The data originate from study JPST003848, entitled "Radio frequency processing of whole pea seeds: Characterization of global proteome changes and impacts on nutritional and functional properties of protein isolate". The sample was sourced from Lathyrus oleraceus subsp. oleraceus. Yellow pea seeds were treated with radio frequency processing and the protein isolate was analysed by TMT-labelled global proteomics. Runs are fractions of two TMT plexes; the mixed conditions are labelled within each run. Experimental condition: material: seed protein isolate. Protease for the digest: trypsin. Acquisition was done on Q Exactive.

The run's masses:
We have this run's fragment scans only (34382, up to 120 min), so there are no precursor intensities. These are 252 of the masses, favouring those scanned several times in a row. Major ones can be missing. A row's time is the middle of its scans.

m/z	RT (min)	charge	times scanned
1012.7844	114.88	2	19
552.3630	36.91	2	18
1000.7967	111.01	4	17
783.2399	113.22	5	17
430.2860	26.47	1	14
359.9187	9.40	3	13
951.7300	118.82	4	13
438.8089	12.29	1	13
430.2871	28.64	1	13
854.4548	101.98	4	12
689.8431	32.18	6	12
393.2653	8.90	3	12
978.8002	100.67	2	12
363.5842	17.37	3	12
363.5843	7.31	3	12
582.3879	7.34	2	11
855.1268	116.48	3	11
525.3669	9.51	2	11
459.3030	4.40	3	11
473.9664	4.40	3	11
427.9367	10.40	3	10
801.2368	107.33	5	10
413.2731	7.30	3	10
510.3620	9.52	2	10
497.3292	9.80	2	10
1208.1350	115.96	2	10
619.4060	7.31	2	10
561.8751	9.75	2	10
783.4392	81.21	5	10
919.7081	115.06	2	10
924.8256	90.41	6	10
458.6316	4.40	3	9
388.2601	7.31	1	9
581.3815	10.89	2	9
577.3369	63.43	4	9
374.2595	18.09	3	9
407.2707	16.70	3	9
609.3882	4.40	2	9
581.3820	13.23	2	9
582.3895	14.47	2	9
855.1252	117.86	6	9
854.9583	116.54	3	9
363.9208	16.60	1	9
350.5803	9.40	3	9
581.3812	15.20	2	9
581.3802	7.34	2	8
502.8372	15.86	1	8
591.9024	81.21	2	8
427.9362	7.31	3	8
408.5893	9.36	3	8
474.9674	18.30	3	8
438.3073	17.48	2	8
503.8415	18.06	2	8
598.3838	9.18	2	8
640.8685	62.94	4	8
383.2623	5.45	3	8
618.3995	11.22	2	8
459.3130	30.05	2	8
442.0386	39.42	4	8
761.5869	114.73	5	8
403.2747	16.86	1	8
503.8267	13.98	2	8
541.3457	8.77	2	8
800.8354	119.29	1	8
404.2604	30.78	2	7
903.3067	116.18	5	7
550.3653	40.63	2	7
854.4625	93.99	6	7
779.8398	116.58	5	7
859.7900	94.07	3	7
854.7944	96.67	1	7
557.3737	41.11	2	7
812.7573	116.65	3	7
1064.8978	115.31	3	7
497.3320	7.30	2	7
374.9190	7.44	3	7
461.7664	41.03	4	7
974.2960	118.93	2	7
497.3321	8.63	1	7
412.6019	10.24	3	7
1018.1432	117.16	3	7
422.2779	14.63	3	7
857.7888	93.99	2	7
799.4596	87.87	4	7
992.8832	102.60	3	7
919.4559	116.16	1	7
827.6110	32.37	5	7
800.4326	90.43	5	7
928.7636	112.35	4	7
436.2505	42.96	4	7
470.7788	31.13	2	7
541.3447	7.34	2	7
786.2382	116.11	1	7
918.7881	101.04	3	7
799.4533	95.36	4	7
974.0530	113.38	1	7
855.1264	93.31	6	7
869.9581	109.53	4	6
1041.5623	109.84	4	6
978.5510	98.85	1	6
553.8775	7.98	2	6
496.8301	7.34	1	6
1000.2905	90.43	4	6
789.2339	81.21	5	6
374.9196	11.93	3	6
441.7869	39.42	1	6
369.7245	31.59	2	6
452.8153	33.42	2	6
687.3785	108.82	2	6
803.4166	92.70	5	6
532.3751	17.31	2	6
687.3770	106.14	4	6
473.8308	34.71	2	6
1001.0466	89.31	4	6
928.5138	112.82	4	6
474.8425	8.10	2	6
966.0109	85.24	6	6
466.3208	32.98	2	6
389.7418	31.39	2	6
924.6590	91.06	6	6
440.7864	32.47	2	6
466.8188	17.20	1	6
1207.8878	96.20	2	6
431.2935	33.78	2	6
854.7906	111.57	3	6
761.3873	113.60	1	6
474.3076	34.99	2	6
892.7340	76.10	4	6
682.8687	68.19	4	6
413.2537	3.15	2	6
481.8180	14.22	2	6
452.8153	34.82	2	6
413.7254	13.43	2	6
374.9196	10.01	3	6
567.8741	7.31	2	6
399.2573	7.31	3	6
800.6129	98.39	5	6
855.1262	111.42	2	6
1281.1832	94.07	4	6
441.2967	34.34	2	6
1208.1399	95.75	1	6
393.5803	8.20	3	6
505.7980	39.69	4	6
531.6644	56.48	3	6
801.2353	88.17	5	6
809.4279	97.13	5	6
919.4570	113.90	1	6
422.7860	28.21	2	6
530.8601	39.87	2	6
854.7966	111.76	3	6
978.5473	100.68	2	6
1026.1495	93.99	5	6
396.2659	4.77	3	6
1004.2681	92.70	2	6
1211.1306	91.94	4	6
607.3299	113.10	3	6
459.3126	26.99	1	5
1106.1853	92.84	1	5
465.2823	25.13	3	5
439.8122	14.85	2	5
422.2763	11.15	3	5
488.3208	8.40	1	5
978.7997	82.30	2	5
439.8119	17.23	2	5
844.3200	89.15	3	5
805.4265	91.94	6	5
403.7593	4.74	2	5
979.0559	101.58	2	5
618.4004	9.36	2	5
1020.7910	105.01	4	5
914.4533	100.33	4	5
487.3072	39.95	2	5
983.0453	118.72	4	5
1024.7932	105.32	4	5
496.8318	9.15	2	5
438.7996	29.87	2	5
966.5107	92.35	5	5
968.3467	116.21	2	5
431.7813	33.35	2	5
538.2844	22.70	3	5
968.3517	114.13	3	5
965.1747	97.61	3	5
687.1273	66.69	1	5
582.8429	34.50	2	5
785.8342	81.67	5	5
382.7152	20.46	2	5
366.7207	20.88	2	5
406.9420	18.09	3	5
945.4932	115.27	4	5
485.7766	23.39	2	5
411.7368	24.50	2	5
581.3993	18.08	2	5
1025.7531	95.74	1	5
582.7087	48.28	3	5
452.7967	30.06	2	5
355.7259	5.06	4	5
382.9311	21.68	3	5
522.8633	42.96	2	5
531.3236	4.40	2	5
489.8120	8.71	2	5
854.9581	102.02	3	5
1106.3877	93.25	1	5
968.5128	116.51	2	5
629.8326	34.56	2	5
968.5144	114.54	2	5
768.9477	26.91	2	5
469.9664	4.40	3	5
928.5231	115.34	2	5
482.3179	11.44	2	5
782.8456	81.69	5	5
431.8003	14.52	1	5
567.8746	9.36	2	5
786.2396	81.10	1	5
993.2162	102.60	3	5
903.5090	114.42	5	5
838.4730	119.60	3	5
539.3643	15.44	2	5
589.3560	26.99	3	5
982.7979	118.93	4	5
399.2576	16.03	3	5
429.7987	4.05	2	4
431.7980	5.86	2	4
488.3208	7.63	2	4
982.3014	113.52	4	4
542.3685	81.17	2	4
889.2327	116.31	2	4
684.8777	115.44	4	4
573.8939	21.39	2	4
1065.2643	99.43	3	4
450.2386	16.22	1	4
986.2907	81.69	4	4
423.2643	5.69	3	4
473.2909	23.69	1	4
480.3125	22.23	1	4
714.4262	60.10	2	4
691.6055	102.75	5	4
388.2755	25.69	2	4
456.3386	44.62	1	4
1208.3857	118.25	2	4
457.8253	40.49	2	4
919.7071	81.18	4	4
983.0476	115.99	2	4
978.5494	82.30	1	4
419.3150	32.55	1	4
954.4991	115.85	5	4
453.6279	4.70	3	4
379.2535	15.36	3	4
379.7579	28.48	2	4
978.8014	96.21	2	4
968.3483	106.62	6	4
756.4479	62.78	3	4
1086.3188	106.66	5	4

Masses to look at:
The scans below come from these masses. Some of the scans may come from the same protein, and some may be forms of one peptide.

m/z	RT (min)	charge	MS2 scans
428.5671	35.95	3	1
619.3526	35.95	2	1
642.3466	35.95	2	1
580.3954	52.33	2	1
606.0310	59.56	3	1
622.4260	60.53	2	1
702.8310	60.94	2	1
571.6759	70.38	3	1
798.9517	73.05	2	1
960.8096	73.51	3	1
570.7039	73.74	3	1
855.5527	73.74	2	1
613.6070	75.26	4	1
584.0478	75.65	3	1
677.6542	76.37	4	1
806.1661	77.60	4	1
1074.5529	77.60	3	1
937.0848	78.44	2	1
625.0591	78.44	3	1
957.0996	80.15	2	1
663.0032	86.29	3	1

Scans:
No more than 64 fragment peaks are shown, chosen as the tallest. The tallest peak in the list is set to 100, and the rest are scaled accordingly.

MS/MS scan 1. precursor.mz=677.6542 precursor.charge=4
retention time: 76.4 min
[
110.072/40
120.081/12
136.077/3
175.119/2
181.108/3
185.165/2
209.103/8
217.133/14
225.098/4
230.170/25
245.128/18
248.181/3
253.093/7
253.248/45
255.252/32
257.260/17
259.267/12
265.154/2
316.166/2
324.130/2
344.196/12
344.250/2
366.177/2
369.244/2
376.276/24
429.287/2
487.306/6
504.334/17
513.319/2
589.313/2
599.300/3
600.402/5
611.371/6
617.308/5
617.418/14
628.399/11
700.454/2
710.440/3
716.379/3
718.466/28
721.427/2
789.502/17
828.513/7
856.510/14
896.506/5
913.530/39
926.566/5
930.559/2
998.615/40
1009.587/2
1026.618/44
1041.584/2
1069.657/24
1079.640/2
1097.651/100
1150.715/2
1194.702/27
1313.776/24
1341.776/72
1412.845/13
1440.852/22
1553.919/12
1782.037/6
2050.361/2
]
Possible sequences: {"(+229.16)-RLEVEGLAPFVLLDHATLQK(+229.16)": "99%"}
Assignments: 110.072 = H immonium, 120.081 = F immonium, 181.108 = HA-CO internal, 209.103 = HA internal, 217.133 = PF-CO internal, 225.098 = DH-CO internal, 230.170 = whole tag, 245.128 = PF internal, 253.093 = DH internal, 316.166 = APF internal, 324.130 = DHA internal, 344.196 = PFV internal, 366.177 = LDH internal, 376.276 = y1, 487.306 = y2-NH3, 504.334 = y2, 600.402 = a3, 611.371 = b3-NH3, 617.418 = y3, 628.399 = b3, 700.454 = y4-H2O, 710.440 = b4-NH3, 718.466 = y4, 789.502 = y5, 828.513 = a5, 856.510 = b5, 896.506 = b6-NH3, 913.530 = b6, 926.566 = y6, 998.615 = a7, 1009.587 = b7-NH3, 1026.618 = b7, 1041.584 = y7, 1069.657 = a8, 1079.640 = b8-H2O, 1097.651 = b8, 1194.702 = b9, 1313.776 = a10, 1341.776 = b10, 1412.845 = a11, 1440.852 = b11, 1553.919 = b12, 1782.037 = b14

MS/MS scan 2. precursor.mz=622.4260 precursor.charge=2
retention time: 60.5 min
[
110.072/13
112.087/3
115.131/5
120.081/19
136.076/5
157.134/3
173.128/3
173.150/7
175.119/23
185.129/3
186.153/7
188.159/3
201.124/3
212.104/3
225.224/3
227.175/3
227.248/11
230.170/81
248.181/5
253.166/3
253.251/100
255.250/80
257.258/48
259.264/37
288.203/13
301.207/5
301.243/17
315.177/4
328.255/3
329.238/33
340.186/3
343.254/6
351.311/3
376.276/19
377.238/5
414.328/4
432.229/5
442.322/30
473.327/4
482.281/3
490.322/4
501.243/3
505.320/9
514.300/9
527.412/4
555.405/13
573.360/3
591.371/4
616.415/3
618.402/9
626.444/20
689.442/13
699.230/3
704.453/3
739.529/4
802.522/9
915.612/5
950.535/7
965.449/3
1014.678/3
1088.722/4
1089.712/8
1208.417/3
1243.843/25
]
Possible sequences: {"(+229.16)-VLIAIEK(+229.16)": "98%"}
Assignments: 230.170 = whole tag, 301.243 = a1, 329.238 = b1, 376.276 = y1, 414.328 = a2, 442.322 = b2, 505.320 = y2, 527.412 = a3, 555.405 = b3, 618.402 = y3, 626.444 = b4, 689.442 = y4, 739.529 = b5, 802.522 = y5, 915.612 = y6, 1243.843 = precursor

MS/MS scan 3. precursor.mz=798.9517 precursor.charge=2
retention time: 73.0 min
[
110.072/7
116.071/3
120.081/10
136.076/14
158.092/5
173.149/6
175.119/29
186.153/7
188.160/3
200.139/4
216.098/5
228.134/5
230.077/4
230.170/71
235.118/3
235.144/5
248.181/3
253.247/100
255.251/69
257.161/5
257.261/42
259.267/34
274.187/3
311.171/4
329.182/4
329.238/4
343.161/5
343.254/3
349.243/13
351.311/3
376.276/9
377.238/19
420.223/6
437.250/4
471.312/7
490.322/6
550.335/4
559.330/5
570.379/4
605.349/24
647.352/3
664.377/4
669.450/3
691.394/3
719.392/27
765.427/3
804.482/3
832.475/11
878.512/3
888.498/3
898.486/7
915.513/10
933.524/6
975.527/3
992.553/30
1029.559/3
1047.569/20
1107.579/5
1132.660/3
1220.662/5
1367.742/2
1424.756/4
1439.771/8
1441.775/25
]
Possible sequences: {"(+229.16)-FLDNLTNIYVR": "99%"}
Assignments: 120.081 = F immonium, 136.076 = Y immonium, 158.092 = y1-NH3, 175.119 = y1, 230.170 = whole tag, 257.161 = y2-NH3, 274.187 = y2, 311.171 = NLT-H2O internal, 329.182 = NLT internal, 343.161 = LDN internal, 349.243 = a1, 377.238 = b1, 420.223 = y3-NH3, 437.250 = y3, 490.322 = b2, 550.335 = y4, 605.349 = b3, 647.352 = y5-NH3, 664.377 = y5, 691.394 = a4, 719.392 = b4, 765.427 = y6, 804.482 = a5, 832.475 = b5, 878.512 = y7, 915.513 = b6-H2O, 933.524 = b6, 975.527 = y8-NH3, 992.553 = y8, 1029.559 = b7-H2O, 1047.569 = b7, 1107.579 = y9, 1220.662 = y10

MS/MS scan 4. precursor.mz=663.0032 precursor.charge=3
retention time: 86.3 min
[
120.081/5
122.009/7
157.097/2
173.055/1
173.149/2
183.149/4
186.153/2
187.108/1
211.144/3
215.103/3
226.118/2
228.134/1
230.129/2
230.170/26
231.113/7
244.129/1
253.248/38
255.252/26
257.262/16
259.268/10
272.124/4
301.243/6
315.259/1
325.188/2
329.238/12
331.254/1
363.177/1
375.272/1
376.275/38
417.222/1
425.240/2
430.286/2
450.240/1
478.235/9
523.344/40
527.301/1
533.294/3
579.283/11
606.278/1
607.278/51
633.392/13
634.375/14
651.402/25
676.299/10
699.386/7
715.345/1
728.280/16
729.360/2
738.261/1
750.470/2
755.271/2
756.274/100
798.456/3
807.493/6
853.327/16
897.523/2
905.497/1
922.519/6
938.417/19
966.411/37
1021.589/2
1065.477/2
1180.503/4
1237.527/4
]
Possible sequences: {"[+229.1629]-VC[+45.9877]EC[+45.9877]PLVDGVQFK[+229.1629]": "90%"}
Assignments: 120.081 = F immonium, 157.097 = GV internal, 173.055 = DG internal, 183.149 = PL-CO internal, 187.108 = VD-CO internal, 211.144 = PL internal, 215.103 = VD internal, 228.134 = VQ internal, 230.170 = whole tag, 272.124 = VDG internal, 301.243 = a1, 329.238 = b1, 376.275 = y1, 425.240 = PLVD internal, 450.240 = a2, 478.235 = b2, 523.344 = y2, 579.283 = a3, 607.278 = b3, 633.392 = y3-H2O, 634.375 = y3-NH3, 651.402 = y3, 728.280 = a4, 738.261 = b4-H2O, 750.470 = y4, 756.274 = b4, 807.493 = y5, 853.327 = b5, 905.497 = y6-NH3, 922.519 = y6, 938.417 = a6, 966.411 = b6, 1021.589 = y7, 1065.477 = b7, 1180.503 = b8, 1237.527 = b9

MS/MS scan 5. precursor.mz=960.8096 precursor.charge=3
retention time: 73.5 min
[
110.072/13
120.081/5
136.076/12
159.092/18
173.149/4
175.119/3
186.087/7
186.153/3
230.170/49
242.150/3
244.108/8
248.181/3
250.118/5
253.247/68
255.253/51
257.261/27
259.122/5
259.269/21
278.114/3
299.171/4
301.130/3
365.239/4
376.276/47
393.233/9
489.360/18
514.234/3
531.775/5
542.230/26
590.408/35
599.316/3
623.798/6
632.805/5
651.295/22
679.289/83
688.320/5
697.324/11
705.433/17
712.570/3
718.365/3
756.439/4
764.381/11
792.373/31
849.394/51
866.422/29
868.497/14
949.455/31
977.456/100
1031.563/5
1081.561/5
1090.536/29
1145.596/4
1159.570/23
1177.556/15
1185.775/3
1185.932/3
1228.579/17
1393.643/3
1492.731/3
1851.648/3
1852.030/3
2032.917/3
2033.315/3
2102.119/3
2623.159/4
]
Possible sequences: {"[+229.1629]-YC[+45.9877]HLGQLSSEVGWNYYDTIK[+229.1629]": "90%"}
Assignments: 110.072 = H immonium, 136.076 = Y immonium, 159.092 = W immonium, 186.087 = GQ internal, 230.170 = whole tag, 242.150 = QL internal, 244.108 = GW internal, 250.118 = NY-CO internal, 278.114 = NY internal, 299.171 = LGQ internal, 301.130 = WN internal, 365.239 = a1, 376.276 = y1, 393.233 = b1, 489.360 = y2, 514.234 = a2, 542.230 = b2, 590.408 = y3, 623.798 = b9-H2O²⁺, 632.805 = b9²⁺, 651.295 = a3, 679.289 = b3, 688.320 = b10-H2O²⁺, 697.324 = b10²⁺, 705.433 = y4, 764.381 = a4, 792.373 = b4, 849.394 = b5, 868.497 = y5, 949.455 = a6, 977.456 = b6, 1031.563 = y6, 1090.536 = b7, 1145.596 = y7, 1393.643 = b10

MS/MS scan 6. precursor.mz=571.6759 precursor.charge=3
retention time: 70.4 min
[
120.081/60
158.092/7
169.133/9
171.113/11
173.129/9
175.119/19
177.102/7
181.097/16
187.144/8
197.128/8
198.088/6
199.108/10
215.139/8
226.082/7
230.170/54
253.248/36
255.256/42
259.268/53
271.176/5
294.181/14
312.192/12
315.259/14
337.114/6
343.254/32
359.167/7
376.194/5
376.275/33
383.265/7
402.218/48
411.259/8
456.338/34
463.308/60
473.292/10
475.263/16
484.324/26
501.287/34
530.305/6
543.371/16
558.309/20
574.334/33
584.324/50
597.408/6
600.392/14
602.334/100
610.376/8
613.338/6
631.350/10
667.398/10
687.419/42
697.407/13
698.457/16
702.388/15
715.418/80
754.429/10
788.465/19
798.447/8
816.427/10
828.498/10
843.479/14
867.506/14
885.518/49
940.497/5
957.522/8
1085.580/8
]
Possible sequences: {"(+229.16)-GDVTILPTLVVNSR": "99%"}
Assignments: 158.092 = y1-NH3, 171.113 = PT-CO internal, 175.119 = y1, 181.097 = PT-H2O internal, 187.144 = TI-CO internal, 197.128 = TI-H2O internal, 199.108 = PT internal, 215.139 = TI internal, 230.170 = whole tag, 294.181 = LPT-H2O internal, 312.192 = LPT internal, 359.167 = y3-NH3, 376.194 = y3, 402.218 = b2, 411.259 = PTLV internal, 473.292 = a3, 475.263 = y4, 501.287 = b3, 574.334 = y5, 584.324 = b4-H2O, 602.334 = b4, 687.419 = y6, 697.407 = b5-H2O, 715.418 = b5, 788.465 = y7, 828.498 = b6, 867.506 = y8-H2O, 885.518 = y8

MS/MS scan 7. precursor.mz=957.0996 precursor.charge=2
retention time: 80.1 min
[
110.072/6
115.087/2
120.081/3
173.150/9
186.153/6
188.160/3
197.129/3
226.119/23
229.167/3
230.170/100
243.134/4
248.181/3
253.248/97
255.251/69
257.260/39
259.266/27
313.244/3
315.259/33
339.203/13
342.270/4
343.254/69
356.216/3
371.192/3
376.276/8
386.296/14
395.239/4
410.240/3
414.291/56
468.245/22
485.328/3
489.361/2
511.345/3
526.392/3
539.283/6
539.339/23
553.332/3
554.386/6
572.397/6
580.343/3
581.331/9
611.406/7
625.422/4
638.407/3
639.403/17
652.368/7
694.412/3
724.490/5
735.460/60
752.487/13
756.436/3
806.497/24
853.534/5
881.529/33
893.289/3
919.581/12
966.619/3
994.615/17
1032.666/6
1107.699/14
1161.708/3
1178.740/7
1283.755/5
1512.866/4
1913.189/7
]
Possible sequences: {"(+229.16)-LAPQLEILAPVK(+229.16)Y": "99%"}
Assignments: 197.129 = PV internal, 226.119 = PQ internal, 230.170 = whole tag, 243.134 = LE internal, 315.259 = a1, 339.203 = PQL internal, 343.254 = b1, 356.216 = LEI internal, 371.192 = QLE internal, 386.296 = a2, 410.240 = APQL internal, 414.291 = b2, 468.245 = PQLE internal, 511.345 = b3, 539.339 = y2, 554.386 = PVK(+229.16) internal, 581.331 = PQLEI internal, 611.406 = a4, 625.422 = APVK(+229.16) internal, 638.407 = y3, 639.403 = b4, 694.412 = PQLEIL internal, 724.490 = a5, 735.460 = y4, 752.487 = b5, 806.497 = y5, 853.534 = a6, 881.529 = b6, 919.581 = y6, 966.619 = a7, 994.615 = b7, 1032.666 = y7, 1107.699 = b8, 1161.708 = y8, 1178.740 = b9, 1913.189 = precursor

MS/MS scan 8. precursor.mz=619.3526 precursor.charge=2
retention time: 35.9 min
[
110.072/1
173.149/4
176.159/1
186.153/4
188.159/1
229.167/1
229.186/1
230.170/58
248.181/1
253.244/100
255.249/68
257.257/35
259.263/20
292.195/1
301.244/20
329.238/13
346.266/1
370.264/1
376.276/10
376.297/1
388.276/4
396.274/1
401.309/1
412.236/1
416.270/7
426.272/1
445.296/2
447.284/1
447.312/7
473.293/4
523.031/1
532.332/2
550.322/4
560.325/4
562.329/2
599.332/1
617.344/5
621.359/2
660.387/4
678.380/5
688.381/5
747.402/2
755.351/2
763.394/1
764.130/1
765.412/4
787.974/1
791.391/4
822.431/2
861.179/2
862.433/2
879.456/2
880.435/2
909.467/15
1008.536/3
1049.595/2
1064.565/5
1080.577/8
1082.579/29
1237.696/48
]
Possible sequences: {"[+229.1629]-VSGSGACAK[+229.1629]": "90%"}
Assignments: 230.170 = whole tag, 301.244 = a1, 329.238 = b1, 376.276 = y1, 388.276 = a2, 416.270 = b2, 445.296 = a3, 447.312 = y2, 473.293 = b3, 532.332 = a4, 550.322 = y3, 560.325 = b4, 599.332 = b5-H2O, 617.344 = b5, 621.359 = y4, 660.387 = a6, 678.380 = y5, 688.381 = b6, 747.402 = y6-H2O, 763.394 = a7, 765.412 = y6, 791.391 = b7, 822.431 = y7, 862.433 = b8, 909.467 = y8, 1237.696 = precursor

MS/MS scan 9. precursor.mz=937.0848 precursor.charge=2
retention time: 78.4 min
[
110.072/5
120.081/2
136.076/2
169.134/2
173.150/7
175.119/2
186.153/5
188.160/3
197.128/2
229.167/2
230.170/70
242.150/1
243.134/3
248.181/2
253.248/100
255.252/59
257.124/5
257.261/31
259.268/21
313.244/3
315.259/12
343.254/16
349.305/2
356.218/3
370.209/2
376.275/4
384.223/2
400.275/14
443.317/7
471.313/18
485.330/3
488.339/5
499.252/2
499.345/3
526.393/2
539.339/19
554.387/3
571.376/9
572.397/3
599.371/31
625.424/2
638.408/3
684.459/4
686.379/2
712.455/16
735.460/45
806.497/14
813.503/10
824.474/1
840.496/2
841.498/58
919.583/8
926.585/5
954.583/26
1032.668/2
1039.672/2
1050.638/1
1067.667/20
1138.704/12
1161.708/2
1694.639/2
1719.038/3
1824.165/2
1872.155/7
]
Possible sequences: {"(+229.16)-LGAQLEILAPVK(+229.16)Y": "99%"}
Assignments: 136.076 = Y immonium, 169.134 = PV-CO internal, 197.128 = PV internal, 230.170 = whole tag, 242.150 = QL internal, 243.134 = LE internal, 257.124 = GAQ internal, 315.259 = a1, 343.254 = b1, 356.218 = LEI internal, 370.209 = GAQL internal, 400.275 = b2, 443.317 = a3, 471.313 = b3, 539.339 = y2, 554.387 = PVK(+229.16) internal, 571.376 = a4, 599.371 = b4, 625.424 = APVK(+229.16) internal, 638.408 = y3, 684.459 = a5, 712.455 = b5, 735.460 = y4, 806.497 = y5, 813.503 = a6, 824.474 = b6-NH3, 841.498 = b6, 919.583 = y6, 926.585 = a7, 954.583 = b7, 1032.668 = y7, 1039.672 = a8, 1050.638 = b8-NH3, 1067.667 = b8, 1138.704 = b9, 1161.708 = y8

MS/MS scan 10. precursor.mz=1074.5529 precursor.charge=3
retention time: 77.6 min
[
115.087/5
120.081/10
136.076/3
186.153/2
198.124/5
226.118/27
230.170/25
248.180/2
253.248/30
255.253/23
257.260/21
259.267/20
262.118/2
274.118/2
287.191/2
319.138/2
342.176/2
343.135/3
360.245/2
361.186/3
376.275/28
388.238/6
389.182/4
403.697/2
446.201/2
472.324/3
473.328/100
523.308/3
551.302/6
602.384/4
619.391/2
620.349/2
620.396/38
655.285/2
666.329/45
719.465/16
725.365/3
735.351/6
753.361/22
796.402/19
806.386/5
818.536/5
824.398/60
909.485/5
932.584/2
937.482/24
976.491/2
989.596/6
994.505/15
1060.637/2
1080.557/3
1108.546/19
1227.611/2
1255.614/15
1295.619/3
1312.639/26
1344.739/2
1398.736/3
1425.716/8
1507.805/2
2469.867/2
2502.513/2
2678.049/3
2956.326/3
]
Possible sequences: {"(+229.16)-GTYDSAIGNFGIPQYGGSM(+15.99)AGNVVFPK(+229.16)": "99%"}
Assignments: 120.081 = F immonium, 136.076 = Y immonium, 198.124 = PQ-CO internal, 226.118 = PQ internal, 230.170 = whole tag, 262.118 = NF internal, 287.191 = b1, 319.138 = GNF internal, 342.176 = AGNV internal, 360.245 = a2, 376.275 = y1, 388.238 = b2, 389.182 = PQY internal, 446.201 = PQYG internal, 473.328 = y2, 523.308 = a3, 551.302 = b3, 602.384 = y3-H2O, 620.396 = y3, 666.329 = b4, 719.465 = y4, 725.365 = a5, 735.351 = b5-H2O, 753.361 = b5, 796.402 = a6, 806.386 = b6-H2O, 818.536 = y5, 824.398 = b6, 909.485 = a7, 932.584 = y6, 937.482 = b7, 976.491 = b8-H2O, 989.596 = y7, 994.505 = b8, 1060.637 = y8, 1080.557 = a9, 1108.546 = b9, 1255.614 = b10, 1295.619 = b11-NH3, 1312.639 = b11, 1344.739 = y12-CH4SO, 1425.716 = b12, 1507.805 = y13-CH4SO

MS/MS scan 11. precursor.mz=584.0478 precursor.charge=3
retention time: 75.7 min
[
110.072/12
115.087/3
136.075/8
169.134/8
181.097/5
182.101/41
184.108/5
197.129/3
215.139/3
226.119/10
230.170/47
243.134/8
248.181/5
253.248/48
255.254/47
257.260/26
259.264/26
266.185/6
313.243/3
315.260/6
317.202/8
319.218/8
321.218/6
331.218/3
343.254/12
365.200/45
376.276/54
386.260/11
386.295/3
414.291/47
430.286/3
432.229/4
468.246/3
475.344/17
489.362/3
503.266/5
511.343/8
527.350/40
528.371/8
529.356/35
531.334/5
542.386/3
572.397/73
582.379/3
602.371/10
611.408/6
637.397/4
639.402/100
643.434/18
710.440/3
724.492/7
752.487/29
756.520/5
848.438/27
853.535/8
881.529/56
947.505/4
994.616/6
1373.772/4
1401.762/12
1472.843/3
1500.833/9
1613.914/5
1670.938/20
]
Relative to scan 7, this peptide measures about 163.06 Da lighter. Recurring here: scan 7's b1, b2, b3, b4, b5, b6 and b7. Moved by the same mass: that scan's y2 to 376.276 (y1 here), y3 to 475.344 (y2 here), y4 to 572.397 (y3 here), y5 to 643.434 (y4 here), y6 to 756.520 (y5 here).
Possible sequences: {"(+229.16)-LAPQLEILAPVK(+229.16)": "99%"}
Assignments: 169.134 = PV-CO internal, 197.129 = PV internal, 215.139 = LE-CO internal, 226.119 = PQ internal, 230.170 = whole tag, 243.134 = LE internal, 315.260 = a1, 343.254 = b1, 376.276 = y1, 386.295 = a2, 414.291 = b2, 468.246 = PQLE internal, 475.344 = y2, 511.343 = b3, 572.397 = y3, 611.408 = a4, 639.402 = b4, 643.434 = y4, 724.492 = a5, 752.487 = b5, 756.520 = y5, 853.535 = a6, 881.529 = b6, 994.616 = b7

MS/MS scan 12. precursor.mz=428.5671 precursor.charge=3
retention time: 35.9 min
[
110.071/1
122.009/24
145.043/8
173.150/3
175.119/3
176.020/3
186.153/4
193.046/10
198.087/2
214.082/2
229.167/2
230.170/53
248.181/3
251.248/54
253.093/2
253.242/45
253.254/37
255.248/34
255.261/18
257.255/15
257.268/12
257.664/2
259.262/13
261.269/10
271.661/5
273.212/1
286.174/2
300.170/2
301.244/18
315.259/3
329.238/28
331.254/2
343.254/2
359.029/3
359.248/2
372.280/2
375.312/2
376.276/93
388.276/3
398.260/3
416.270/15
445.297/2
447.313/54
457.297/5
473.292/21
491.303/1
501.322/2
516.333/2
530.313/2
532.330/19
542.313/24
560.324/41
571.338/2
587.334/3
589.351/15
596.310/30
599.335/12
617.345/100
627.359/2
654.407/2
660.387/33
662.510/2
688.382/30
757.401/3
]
Against scan 8, this peptide measures about 45.99 Da heavier. Recurring here: that scan's b1, b2, b3, b4, b5, b6, y1 and y2. Moved by the same mass: scan 8's y3 to 596.310.
Possible sequences: {"[+229.1629]-VSGSGAC[+45.9877]AK[+229.1629]": "90%"}
Assignments: 230.170 = whole tag, 301.244 = a1, 329.238 = b1, 359.248 = y1-NH3, 376.276 = y1, 388.276 = a2, 398.260 = b2-H2O, 416.270 = b2, 445.297 = a3, 447.313 = y2, 473.292 = b3, 532.330 = a4, 542.313 = b4-H2O, 560.324 = b4, 589.351 = a5, 596.310 = y3, 599.335 = b5-H2O, 617.345 = b5, 660.387 = a6, 688.382 = b6

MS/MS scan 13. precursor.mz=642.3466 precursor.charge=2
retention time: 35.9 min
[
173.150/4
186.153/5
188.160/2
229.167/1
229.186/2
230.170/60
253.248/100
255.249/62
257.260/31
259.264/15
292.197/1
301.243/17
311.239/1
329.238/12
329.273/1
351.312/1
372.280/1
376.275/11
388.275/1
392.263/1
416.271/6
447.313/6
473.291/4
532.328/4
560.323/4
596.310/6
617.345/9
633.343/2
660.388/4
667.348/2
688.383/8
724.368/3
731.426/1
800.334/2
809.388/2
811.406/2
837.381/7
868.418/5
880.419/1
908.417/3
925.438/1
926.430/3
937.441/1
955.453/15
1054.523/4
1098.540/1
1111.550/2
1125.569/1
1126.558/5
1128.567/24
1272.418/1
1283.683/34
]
The same neutral mass as scan 12, in a different charge state and at about the same time. Shared peaks include that scan's b2, b3, b4, b5, b6, y1, y2 and y3.
Possible sequences: {"[+229.1629]-VSGSGAC[+45.9877]AK[+229.1629]": "90%"}
Assignments: 230.170 = whole tag, 301.243 = a1, 329.238 = b1, 376.275 = y1, 388.275 = a2, 416.271 = b2, 447.313 = y2, 473.291 = b3, 532.328 = a4, 560.323 = b4, 596.310 = y3, 617.345 = b5, 633.343 = precursor-H2O²⁺, 660.388 = a6, 667.348 = y4, 688.383 = b6, 724.368 = y5, 809.388 = a7, 811.406 = y6, 837.381 = b7, 868.418 = y7, 880.419 = a8, 908.417 = b8, 937.441 = y8-H2O, 955.453 = y8, 1283.683 = precursor

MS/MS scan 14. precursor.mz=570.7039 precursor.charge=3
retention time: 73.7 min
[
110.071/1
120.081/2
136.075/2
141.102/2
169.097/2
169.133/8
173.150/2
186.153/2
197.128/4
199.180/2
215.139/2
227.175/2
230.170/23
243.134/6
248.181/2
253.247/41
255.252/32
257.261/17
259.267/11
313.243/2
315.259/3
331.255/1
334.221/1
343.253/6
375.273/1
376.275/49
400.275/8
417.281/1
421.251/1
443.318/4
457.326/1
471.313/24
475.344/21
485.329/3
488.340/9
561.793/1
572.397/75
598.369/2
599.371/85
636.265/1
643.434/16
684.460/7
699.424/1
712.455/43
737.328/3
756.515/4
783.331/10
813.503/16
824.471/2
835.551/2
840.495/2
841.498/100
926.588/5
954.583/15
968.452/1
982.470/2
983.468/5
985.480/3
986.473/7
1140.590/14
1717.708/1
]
Compared with scan 9, the neutral mass is about 163.07 Da lighter. The peaks in common include that scan's b1, b2, b3, b4, b5, b6 and b7. Moved by the same mass: scan 9's y2 to 376.275 (y1 here), y3 to 475.344 (y2 here), y4 to 572.397 (y3 here), y5 to 643.434 (y4 here), y6 to 756.515 (y5 here).
Possible sequences: {"(+229.16)-LGAQLEILAPVK(+229.16)": "99%"}
Assignments: 141.102 = AP-CO internal, 169.097 = AP internal, 169.133 = PV-CO internal, 197.128 = PV internal, 199.180 = IL-CO internal, 215.139 = LE-CO internal, 227.175 = IL internal, 230.170 = whole tag, 243.134 = LE internal, 315.259 = a1, 343.253 = b1, 376.275 = y1, 400.275 = b2, 443.318 = a3, 471.313 = b3, 475.344 = y2, 572.397 = y3, 599.371 = b4, 643.434 = y4, 684.460 = a5, 712.455 = b5, 756.515 = y5, 813.503 = a6, 824.471 = b6-NH3, 841.498 = b6, 926.588 = a7, 954.583 = b7

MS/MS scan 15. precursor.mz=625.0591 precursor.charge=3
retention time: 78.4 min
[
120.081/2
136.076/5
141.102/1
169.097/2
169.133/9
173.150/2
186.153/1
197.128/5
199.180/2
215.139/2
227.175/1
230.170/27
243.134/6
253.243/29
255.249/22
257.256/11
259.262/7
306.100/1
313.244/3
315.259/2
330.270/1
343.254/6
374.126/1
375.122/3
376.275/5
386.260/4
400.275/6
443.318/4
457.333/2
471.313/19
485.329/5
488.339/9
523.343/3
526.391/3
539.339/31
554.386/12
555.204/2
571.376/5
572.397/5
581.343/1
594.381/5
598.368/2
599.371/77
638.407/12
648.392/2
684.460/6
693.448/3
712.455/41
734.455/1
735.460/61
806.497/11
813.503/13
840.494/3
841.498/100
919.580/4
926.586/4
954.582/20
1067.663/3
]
Same neutral mass as scan 9, in a different charge state and at about the same time. Recurring here: that scan's b6, b7, b8, y2, y3, y4, y5 and y6.
Possible sequences: {"(+229.16)-LGAQLEILAPVK(+229.16)Y": "99%"}
Assignments: 136.076 = Y immonium, 141.102 = AP-CO internal, 169.097 = AP internal, 169.133 = PV-CO internal, 197.128 = PV internal, 199.180 = IL-CO internal, 215.139 = LE-CO internal, 227.175 = IL internal, 230.170 = whole tag, 243.134 = LE internal, 315.259 = a1, 343.254 = b1, 400.275 = b2, 443.318 = a3, 457.333 = VK(+229.16) internal, 471.313 = b3, 539.339 = y2, 554.386 = PVK(+229.16) internal, 571.376 = a4, 599.371 = b4, 638.407 = y3, 684.460 = a5, 712.455 = b5, 735.460 = y4, 806.497 = y5, 813.503 = a6, 841.498 = b6, 919.580 = y6, 926.586 = a7, 954.582 = b7, 1067.663 = b8

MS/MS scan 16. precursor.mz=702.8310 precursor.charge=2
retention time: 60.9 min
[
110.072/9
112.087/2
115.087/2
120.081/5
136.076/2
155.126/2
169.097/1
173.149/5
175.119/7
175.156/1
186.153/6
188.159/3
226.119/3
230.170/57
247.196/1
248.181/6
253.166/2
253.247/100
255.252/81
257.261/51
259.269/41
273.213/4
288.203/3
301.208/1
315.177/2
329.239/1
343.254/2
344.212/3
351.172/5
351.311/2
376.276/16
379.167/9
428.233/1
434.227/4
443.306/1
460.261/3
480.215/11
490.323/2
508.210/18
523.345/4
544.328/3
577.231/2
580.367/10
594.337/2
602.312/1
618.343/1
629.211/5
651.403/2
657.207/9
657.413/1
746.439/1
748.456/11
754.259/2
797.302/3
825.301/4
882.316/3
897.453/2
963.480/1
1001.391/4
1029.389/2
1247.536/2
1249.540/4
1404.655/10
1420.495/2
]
Possible sequences: {"[+229.1629]-C[+45.9877]EC[+45.9877]PAGFK[+229.1629]": "90%"}
Assignments: 120.081 = F immonium, 226.119 = PAG internal, 230.170 = whole tag, 351.172 = a1, 376.276 = y1, 379.167 = b1, 480.215 = a2, 508.210 = b2, 523.345 = y2, 580.367 = y3, 629.211 = a3, 651.403 = y4, 657.207 = b3, 748.456 = y5, 754.259 = b4, 797.302 = a5, 825.301 = b5, 882.316 = b6, 897.453 = y6, 1001.391 = a7, 1029.389 = b7, 1404.655 = precursor

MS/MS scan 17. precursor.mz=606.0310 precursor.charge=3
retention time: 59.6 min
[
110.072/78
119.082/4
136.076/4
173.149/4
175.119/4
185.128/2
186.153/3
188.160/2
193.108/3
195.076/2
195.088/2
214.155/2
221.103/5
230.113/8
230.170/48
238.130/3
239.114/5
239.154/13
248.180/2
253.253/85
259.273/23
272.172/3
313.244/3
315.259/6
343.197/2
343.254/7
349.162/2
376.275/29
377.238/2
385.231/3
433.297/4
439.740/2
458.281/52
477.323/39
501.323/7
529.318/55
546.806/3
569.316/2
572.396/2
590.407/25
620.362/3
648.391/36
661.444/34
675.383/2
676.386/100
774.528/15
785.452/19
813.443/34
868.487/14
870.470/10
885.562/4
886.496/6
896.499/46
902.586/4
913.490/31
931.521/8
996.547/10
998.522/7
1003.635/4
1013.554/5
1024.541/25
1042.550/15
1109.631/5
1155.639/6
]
Possible sequences: {"(+229.16)-IDAFHTQLALTK(+229.16)": "99%"}
Assignments: 110.072 = H immonium, 185.128 = LA internal, 221.103 = HT-H2O internal, 230.113 = TQ internal, 230.170 = whole tag, 239.114 = HT internal, 315.259 = a1, 343.197 = TQL internal, 343.254 = b1, 376.275 = y1, 458.281 = b2, 477.323 = y2, 501.323 = a3, 529.318 = b3, 569.316 = b8-H2O²⁺, 572.396 = y3-H2O, 590.407 = y3, 648.391 = a4, 661.444 = y4, 676.386 = b4, 774.528 = y5, 785.452 = a5, 813.443 = b5, 885.562 = y6-NH3, 902.586 = y6, 1003.635 = y7, 1024.541 = b7-H2O, 1042.550 = b7, 1155.639 = b8

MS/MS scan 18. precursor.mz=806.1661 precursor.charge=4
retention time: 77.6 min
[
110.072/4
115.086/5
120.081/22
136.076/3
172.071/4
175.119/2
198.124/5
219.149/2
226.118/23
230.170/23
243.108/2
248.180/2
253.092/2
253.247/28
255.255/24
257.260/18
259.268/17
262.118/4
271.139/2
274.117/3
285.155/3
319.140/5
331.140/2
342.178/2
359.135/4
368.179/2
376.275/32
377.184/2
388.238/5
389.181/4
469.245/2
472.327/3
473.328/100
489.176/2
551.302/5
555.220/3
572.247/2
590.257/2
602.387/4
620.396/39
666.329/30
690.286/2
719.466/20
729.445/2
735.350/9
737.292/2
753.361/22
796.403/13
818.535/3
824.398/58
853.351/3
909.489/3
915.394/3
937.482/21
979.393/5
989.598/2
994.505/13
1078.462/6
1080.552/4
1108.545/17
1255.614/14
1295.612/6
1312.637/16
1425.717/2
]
The same neutral mass as scan 10, at another charge and at about the same time. Shared peaks include scan 10's b11, b12, y1, y2, y3, y4, y5 and y7.
Possible sequences: {"(+229.16)-GTYDSAIGNFGIPQYGGSM(+15.99)AGNVVFPK(+229.16)": "99%"}
Assignments: 120.081 = F immonium, 136.076 = Y immonium, 172.071 = GN internal, 198.124 = PQ-CO internal, 226.118 = PQ internal, 230.170 = whole tag, 243.108 = AGN internal, 262.118 = NF internal, 271.139 = GNV internal, 285.155 = IGN internal, 319.140 = GNF internal, 342.178 = AGNV internal, 376.275 = y1, 388.238 = b2, 389.181 = PQY internal, 473.328 = y2, 551.302 = b3, 590.257 = PQYGGS internal, 602.387 = y3-H2O, 620.396 = y3, 666.329 = b4, 719.466 = y4, 735.350 = b5-H2O, 753.361 = b5, 796.403 = a6, 818.535 = y5, 824.398 = b6, 909.489 = a7, 937.482 = b7, 989.598 = y7, 994.505 = b8, 1080.552 = a9, 1108.545 = b9, 1255.614 = b10, 1295.612 = b11-NH3, 1312.637 = b11, 1425.717 = b12

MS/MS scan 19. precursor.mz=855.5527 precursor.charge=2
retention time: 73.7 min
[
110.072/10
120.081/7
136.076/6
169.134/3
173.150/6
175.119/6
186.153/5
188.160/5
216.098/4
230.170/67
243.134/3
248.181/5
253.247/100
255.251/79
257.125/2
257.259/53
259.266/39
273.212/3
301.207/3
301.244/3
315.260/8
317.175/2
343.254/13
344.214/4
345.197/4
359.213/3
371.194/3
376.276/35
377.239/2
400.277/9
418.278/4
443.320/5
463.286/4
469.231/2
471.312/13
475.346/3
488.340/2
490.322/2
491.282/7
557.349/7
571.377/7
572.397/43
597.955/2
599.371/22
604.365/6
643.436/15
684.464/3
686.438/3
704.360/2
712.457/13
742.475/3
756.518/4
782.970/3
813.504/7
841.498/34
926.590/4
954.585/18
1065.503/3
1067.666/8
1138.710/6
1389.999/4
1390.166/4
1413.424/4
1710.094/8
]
The same neutral mass as scan 14, at another charge and at about the same time. The peaks in common include that scan's b5, b6, b7, y1, y2, y3, y4 and y5.
Possible sequences: {"(+229.16)-LGAQLEILAPVK(+229.16)": "99%"}
Assignments: 230.170 = whole tag, 257.125 = GAQ internal, 315.260 = a1, 343.254 = b1, 371.194 = QLE internal, 376.276 = y1, 400.277 = b2, 443.320 = a3, 471.312 = b3, 475.346 = y2, 571.377 = a4, 572.397 = y3, 599.371 = b4, 643.436 = y4, 684.464 = a5, 712.457 = b5, 756.518 = y5, 813.504 = a6, 841.498 = b6, 926.590 = a7, 954.585 = b7, 1067.666 = b8, 1138.710 = b9, 1710.094 = precursor

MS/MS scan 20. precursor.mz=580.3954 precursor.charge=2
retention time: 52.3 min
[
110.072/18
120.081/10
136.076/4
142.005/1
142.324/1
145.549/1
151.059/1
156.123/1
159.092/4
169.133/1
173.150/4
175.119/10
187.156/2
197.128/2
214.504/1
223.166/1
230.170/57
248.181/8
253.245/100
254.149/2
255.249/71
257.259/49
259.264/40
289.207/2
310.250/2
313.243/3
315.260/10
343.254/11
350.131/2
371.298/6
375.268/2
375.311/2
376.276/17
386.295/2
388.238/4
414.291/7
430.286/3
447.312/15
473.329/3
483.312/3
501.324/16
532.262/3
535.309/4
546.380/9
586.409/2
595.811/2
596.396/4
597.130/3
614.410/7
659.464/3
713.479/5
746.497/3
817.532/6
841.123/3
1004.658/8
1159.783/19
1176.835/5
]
Possible sequences: {"(+229.16)-LASIVAK(+229.16)": "99%"}
Assignments: 230.170 = whole tag, 315.260 = a1, 343.254 = b1, 376.276 = y1, 386.295 = a2, 414.291 = b2, 430.286 = y2-NH3, 447.312 = y2, 473.329 = a3, 483.312 = b3-H2O, 501.324 = b3, 546.380 = y3, 586.409 = a4, 596.396 = b4-H2O, 614.410 = b4, 659.464 = y4, 713.479 = b5, 746.497 = y5, 817.532 = y6, 1159.783 = precursor

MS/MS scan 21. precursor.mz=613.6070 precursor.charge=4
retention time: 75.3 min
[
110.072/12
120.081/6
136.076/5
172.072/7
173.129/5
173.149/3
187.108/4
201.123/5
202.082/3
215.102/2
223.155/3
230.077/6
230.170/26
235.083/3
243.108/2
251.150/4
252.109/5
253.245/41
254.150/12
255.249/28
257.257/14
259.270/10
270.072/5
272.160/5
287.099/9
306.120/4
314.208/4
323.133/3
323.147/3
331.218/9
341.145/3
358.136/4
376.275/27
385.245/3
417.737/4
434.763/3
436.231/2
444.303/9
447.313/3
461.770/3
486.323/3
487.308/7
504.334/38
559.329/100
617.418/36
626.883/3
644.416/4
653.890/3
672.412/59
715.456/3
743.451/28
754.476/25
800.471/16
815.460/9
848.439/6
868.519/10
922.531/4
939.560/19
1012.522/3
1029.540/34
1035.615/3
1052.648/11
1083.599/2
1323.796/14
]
Possible sequences: no peptide assigned

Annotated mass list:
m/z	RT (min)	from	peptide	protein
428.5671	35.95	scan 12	[+229.1629]-VSGSGAC[+45.9877]AK[+229.1629]	60S ribosomal protein L13a-4 (A0A9D4Y6M9)
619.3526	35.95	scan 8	[+229.1629]-VSGSGACAK[+229.1629]	60S ribosomal protein L13a-4 (A0A9D4Y6M9)
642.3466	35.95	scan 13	[+229.1629]-VSGSGAC[+45.9877]AK[+229.1629]	60S ribosomal protein L13a-4 (A0A9D4Y6M9)
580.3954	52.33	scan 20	(+229.16)-LASIVAK(+229.16)	60S ribosomal protein L13a-4 (A0A9D4Y6M9)
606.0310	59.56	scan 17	(+229.16)-IDAFHTQLALTK(+229.16)	isoleucine--tRNA ligase (A0A9D4VQP5)
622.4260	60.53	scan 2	(+229.16)-VLIAIEK(+229.16)	Band 7 domain-containing protein (A0A9D4VQ17)
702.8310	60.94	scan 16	[+229.1629]-C[+45.9877]EC[+45.9877]PAGFK[+229.1629]	Vacuolar-sorting receptor 1 (A0A9D4WDZ6)
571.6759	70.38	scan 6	(+229.16)-GDVTILPTLVVNSR	Vacuolar-sorting receptor 1 (A0A9D4WDZ6)
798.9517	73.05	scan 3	(+229.16)-FLDNLTNIYVR	isoleucine--tRNA ligase (A0A9D4VQP5)
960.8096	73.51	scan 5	[+229.1629]-YC[+45.9877]HLGQLSSEVGWNYYDTIK[+229.1629]	60S ribosomal protein L13a-4 (A0A9D4Y6M9)
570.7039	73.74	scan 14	(+229.16)-LGAQLEILAPVK(+229.16)	60S ribosomal protein L13a-4 (A0A9D4Y6M9)
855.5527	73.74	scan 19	(+229.16)-LGAQLEILAPVK(+229.16)	60S ribosomal protein L13a-4 (A0A9D4Y6M9)
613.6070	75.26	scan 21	no label	-
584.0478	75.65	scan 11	(+229.16)-LAPQLEILAPVK(+229.16)	a variant or close relative of 60S ribosomal protein L13a-4 (A0A9D4Y6M9)
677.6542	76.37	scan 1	(+229.16)-RLEVEGLAPFVLLDHATLQK(+229.16)	isoleucine--tRNA ligase (A0A9D4VQP5)
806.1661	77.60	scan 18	(+229.16)-GTYDSAIGNFGIPQYGGSM(+15.99)AGNVVFPK(+229.16)	Vacuolar-sorting receptor 1 (A0A9D4WDZ6)
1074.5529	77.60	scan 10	(+229.16)-GTYDSAIGNFGIPQYGGSM(+15.99)AGNVVFPK(+229.16)	Vacuolar-sorting receptor 1 (A0A9D4WDZ6)
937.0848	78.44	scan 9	(+229.16)-LGAQLEILAPVK(+229.16)Y	60S ribosomal protein L13a-4 (A0A9D4Y6M9)
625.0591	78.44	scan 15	(+229.16)-LGAQLEILAPVK(+229.16)Y	60S ribosomal protein L13a-4 (A0A9D4Y6M9)
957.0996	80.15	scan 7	(+229.16)-LAPQLEILAPVK(+229.16)Y	a variant or close relative of 60S ribosomal protein L13a-4 (A0A9D4Y6M9)
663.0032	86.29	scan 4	[+229.1629]-VC[+45.9877]EC[+45.9877]PLVDGVQFK[+229.1629]	Vacuolar-sorting receptor 1 (A0A9D4WDZ6)

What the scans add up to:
- Scans 1, 3 and 17: 3 peptides of isoleucine--tRNA ligase (KIW84_073892, A0A9D4VQP5). These scans cover residues 26-37, 700-719 and 758-768 of its 1180 residues.
- Scans 4, 6, 10, 16 and 18: 4 peptides of Vacuolar-sorting receptor 1 (KIW84_065788, A0A9D4WDZ6). These scans cover residues 44-70, 370-383, 447-459 and 502-509 of its 630 residues.
- Scans 5, 7, 8, 9, 11, 12, 13, 14, 15, 19 and 20: 7 peptides of 60S ribosomal protein L13a-4 (KIW84_021002, A0A9D4Y6M9) or of its close relatives.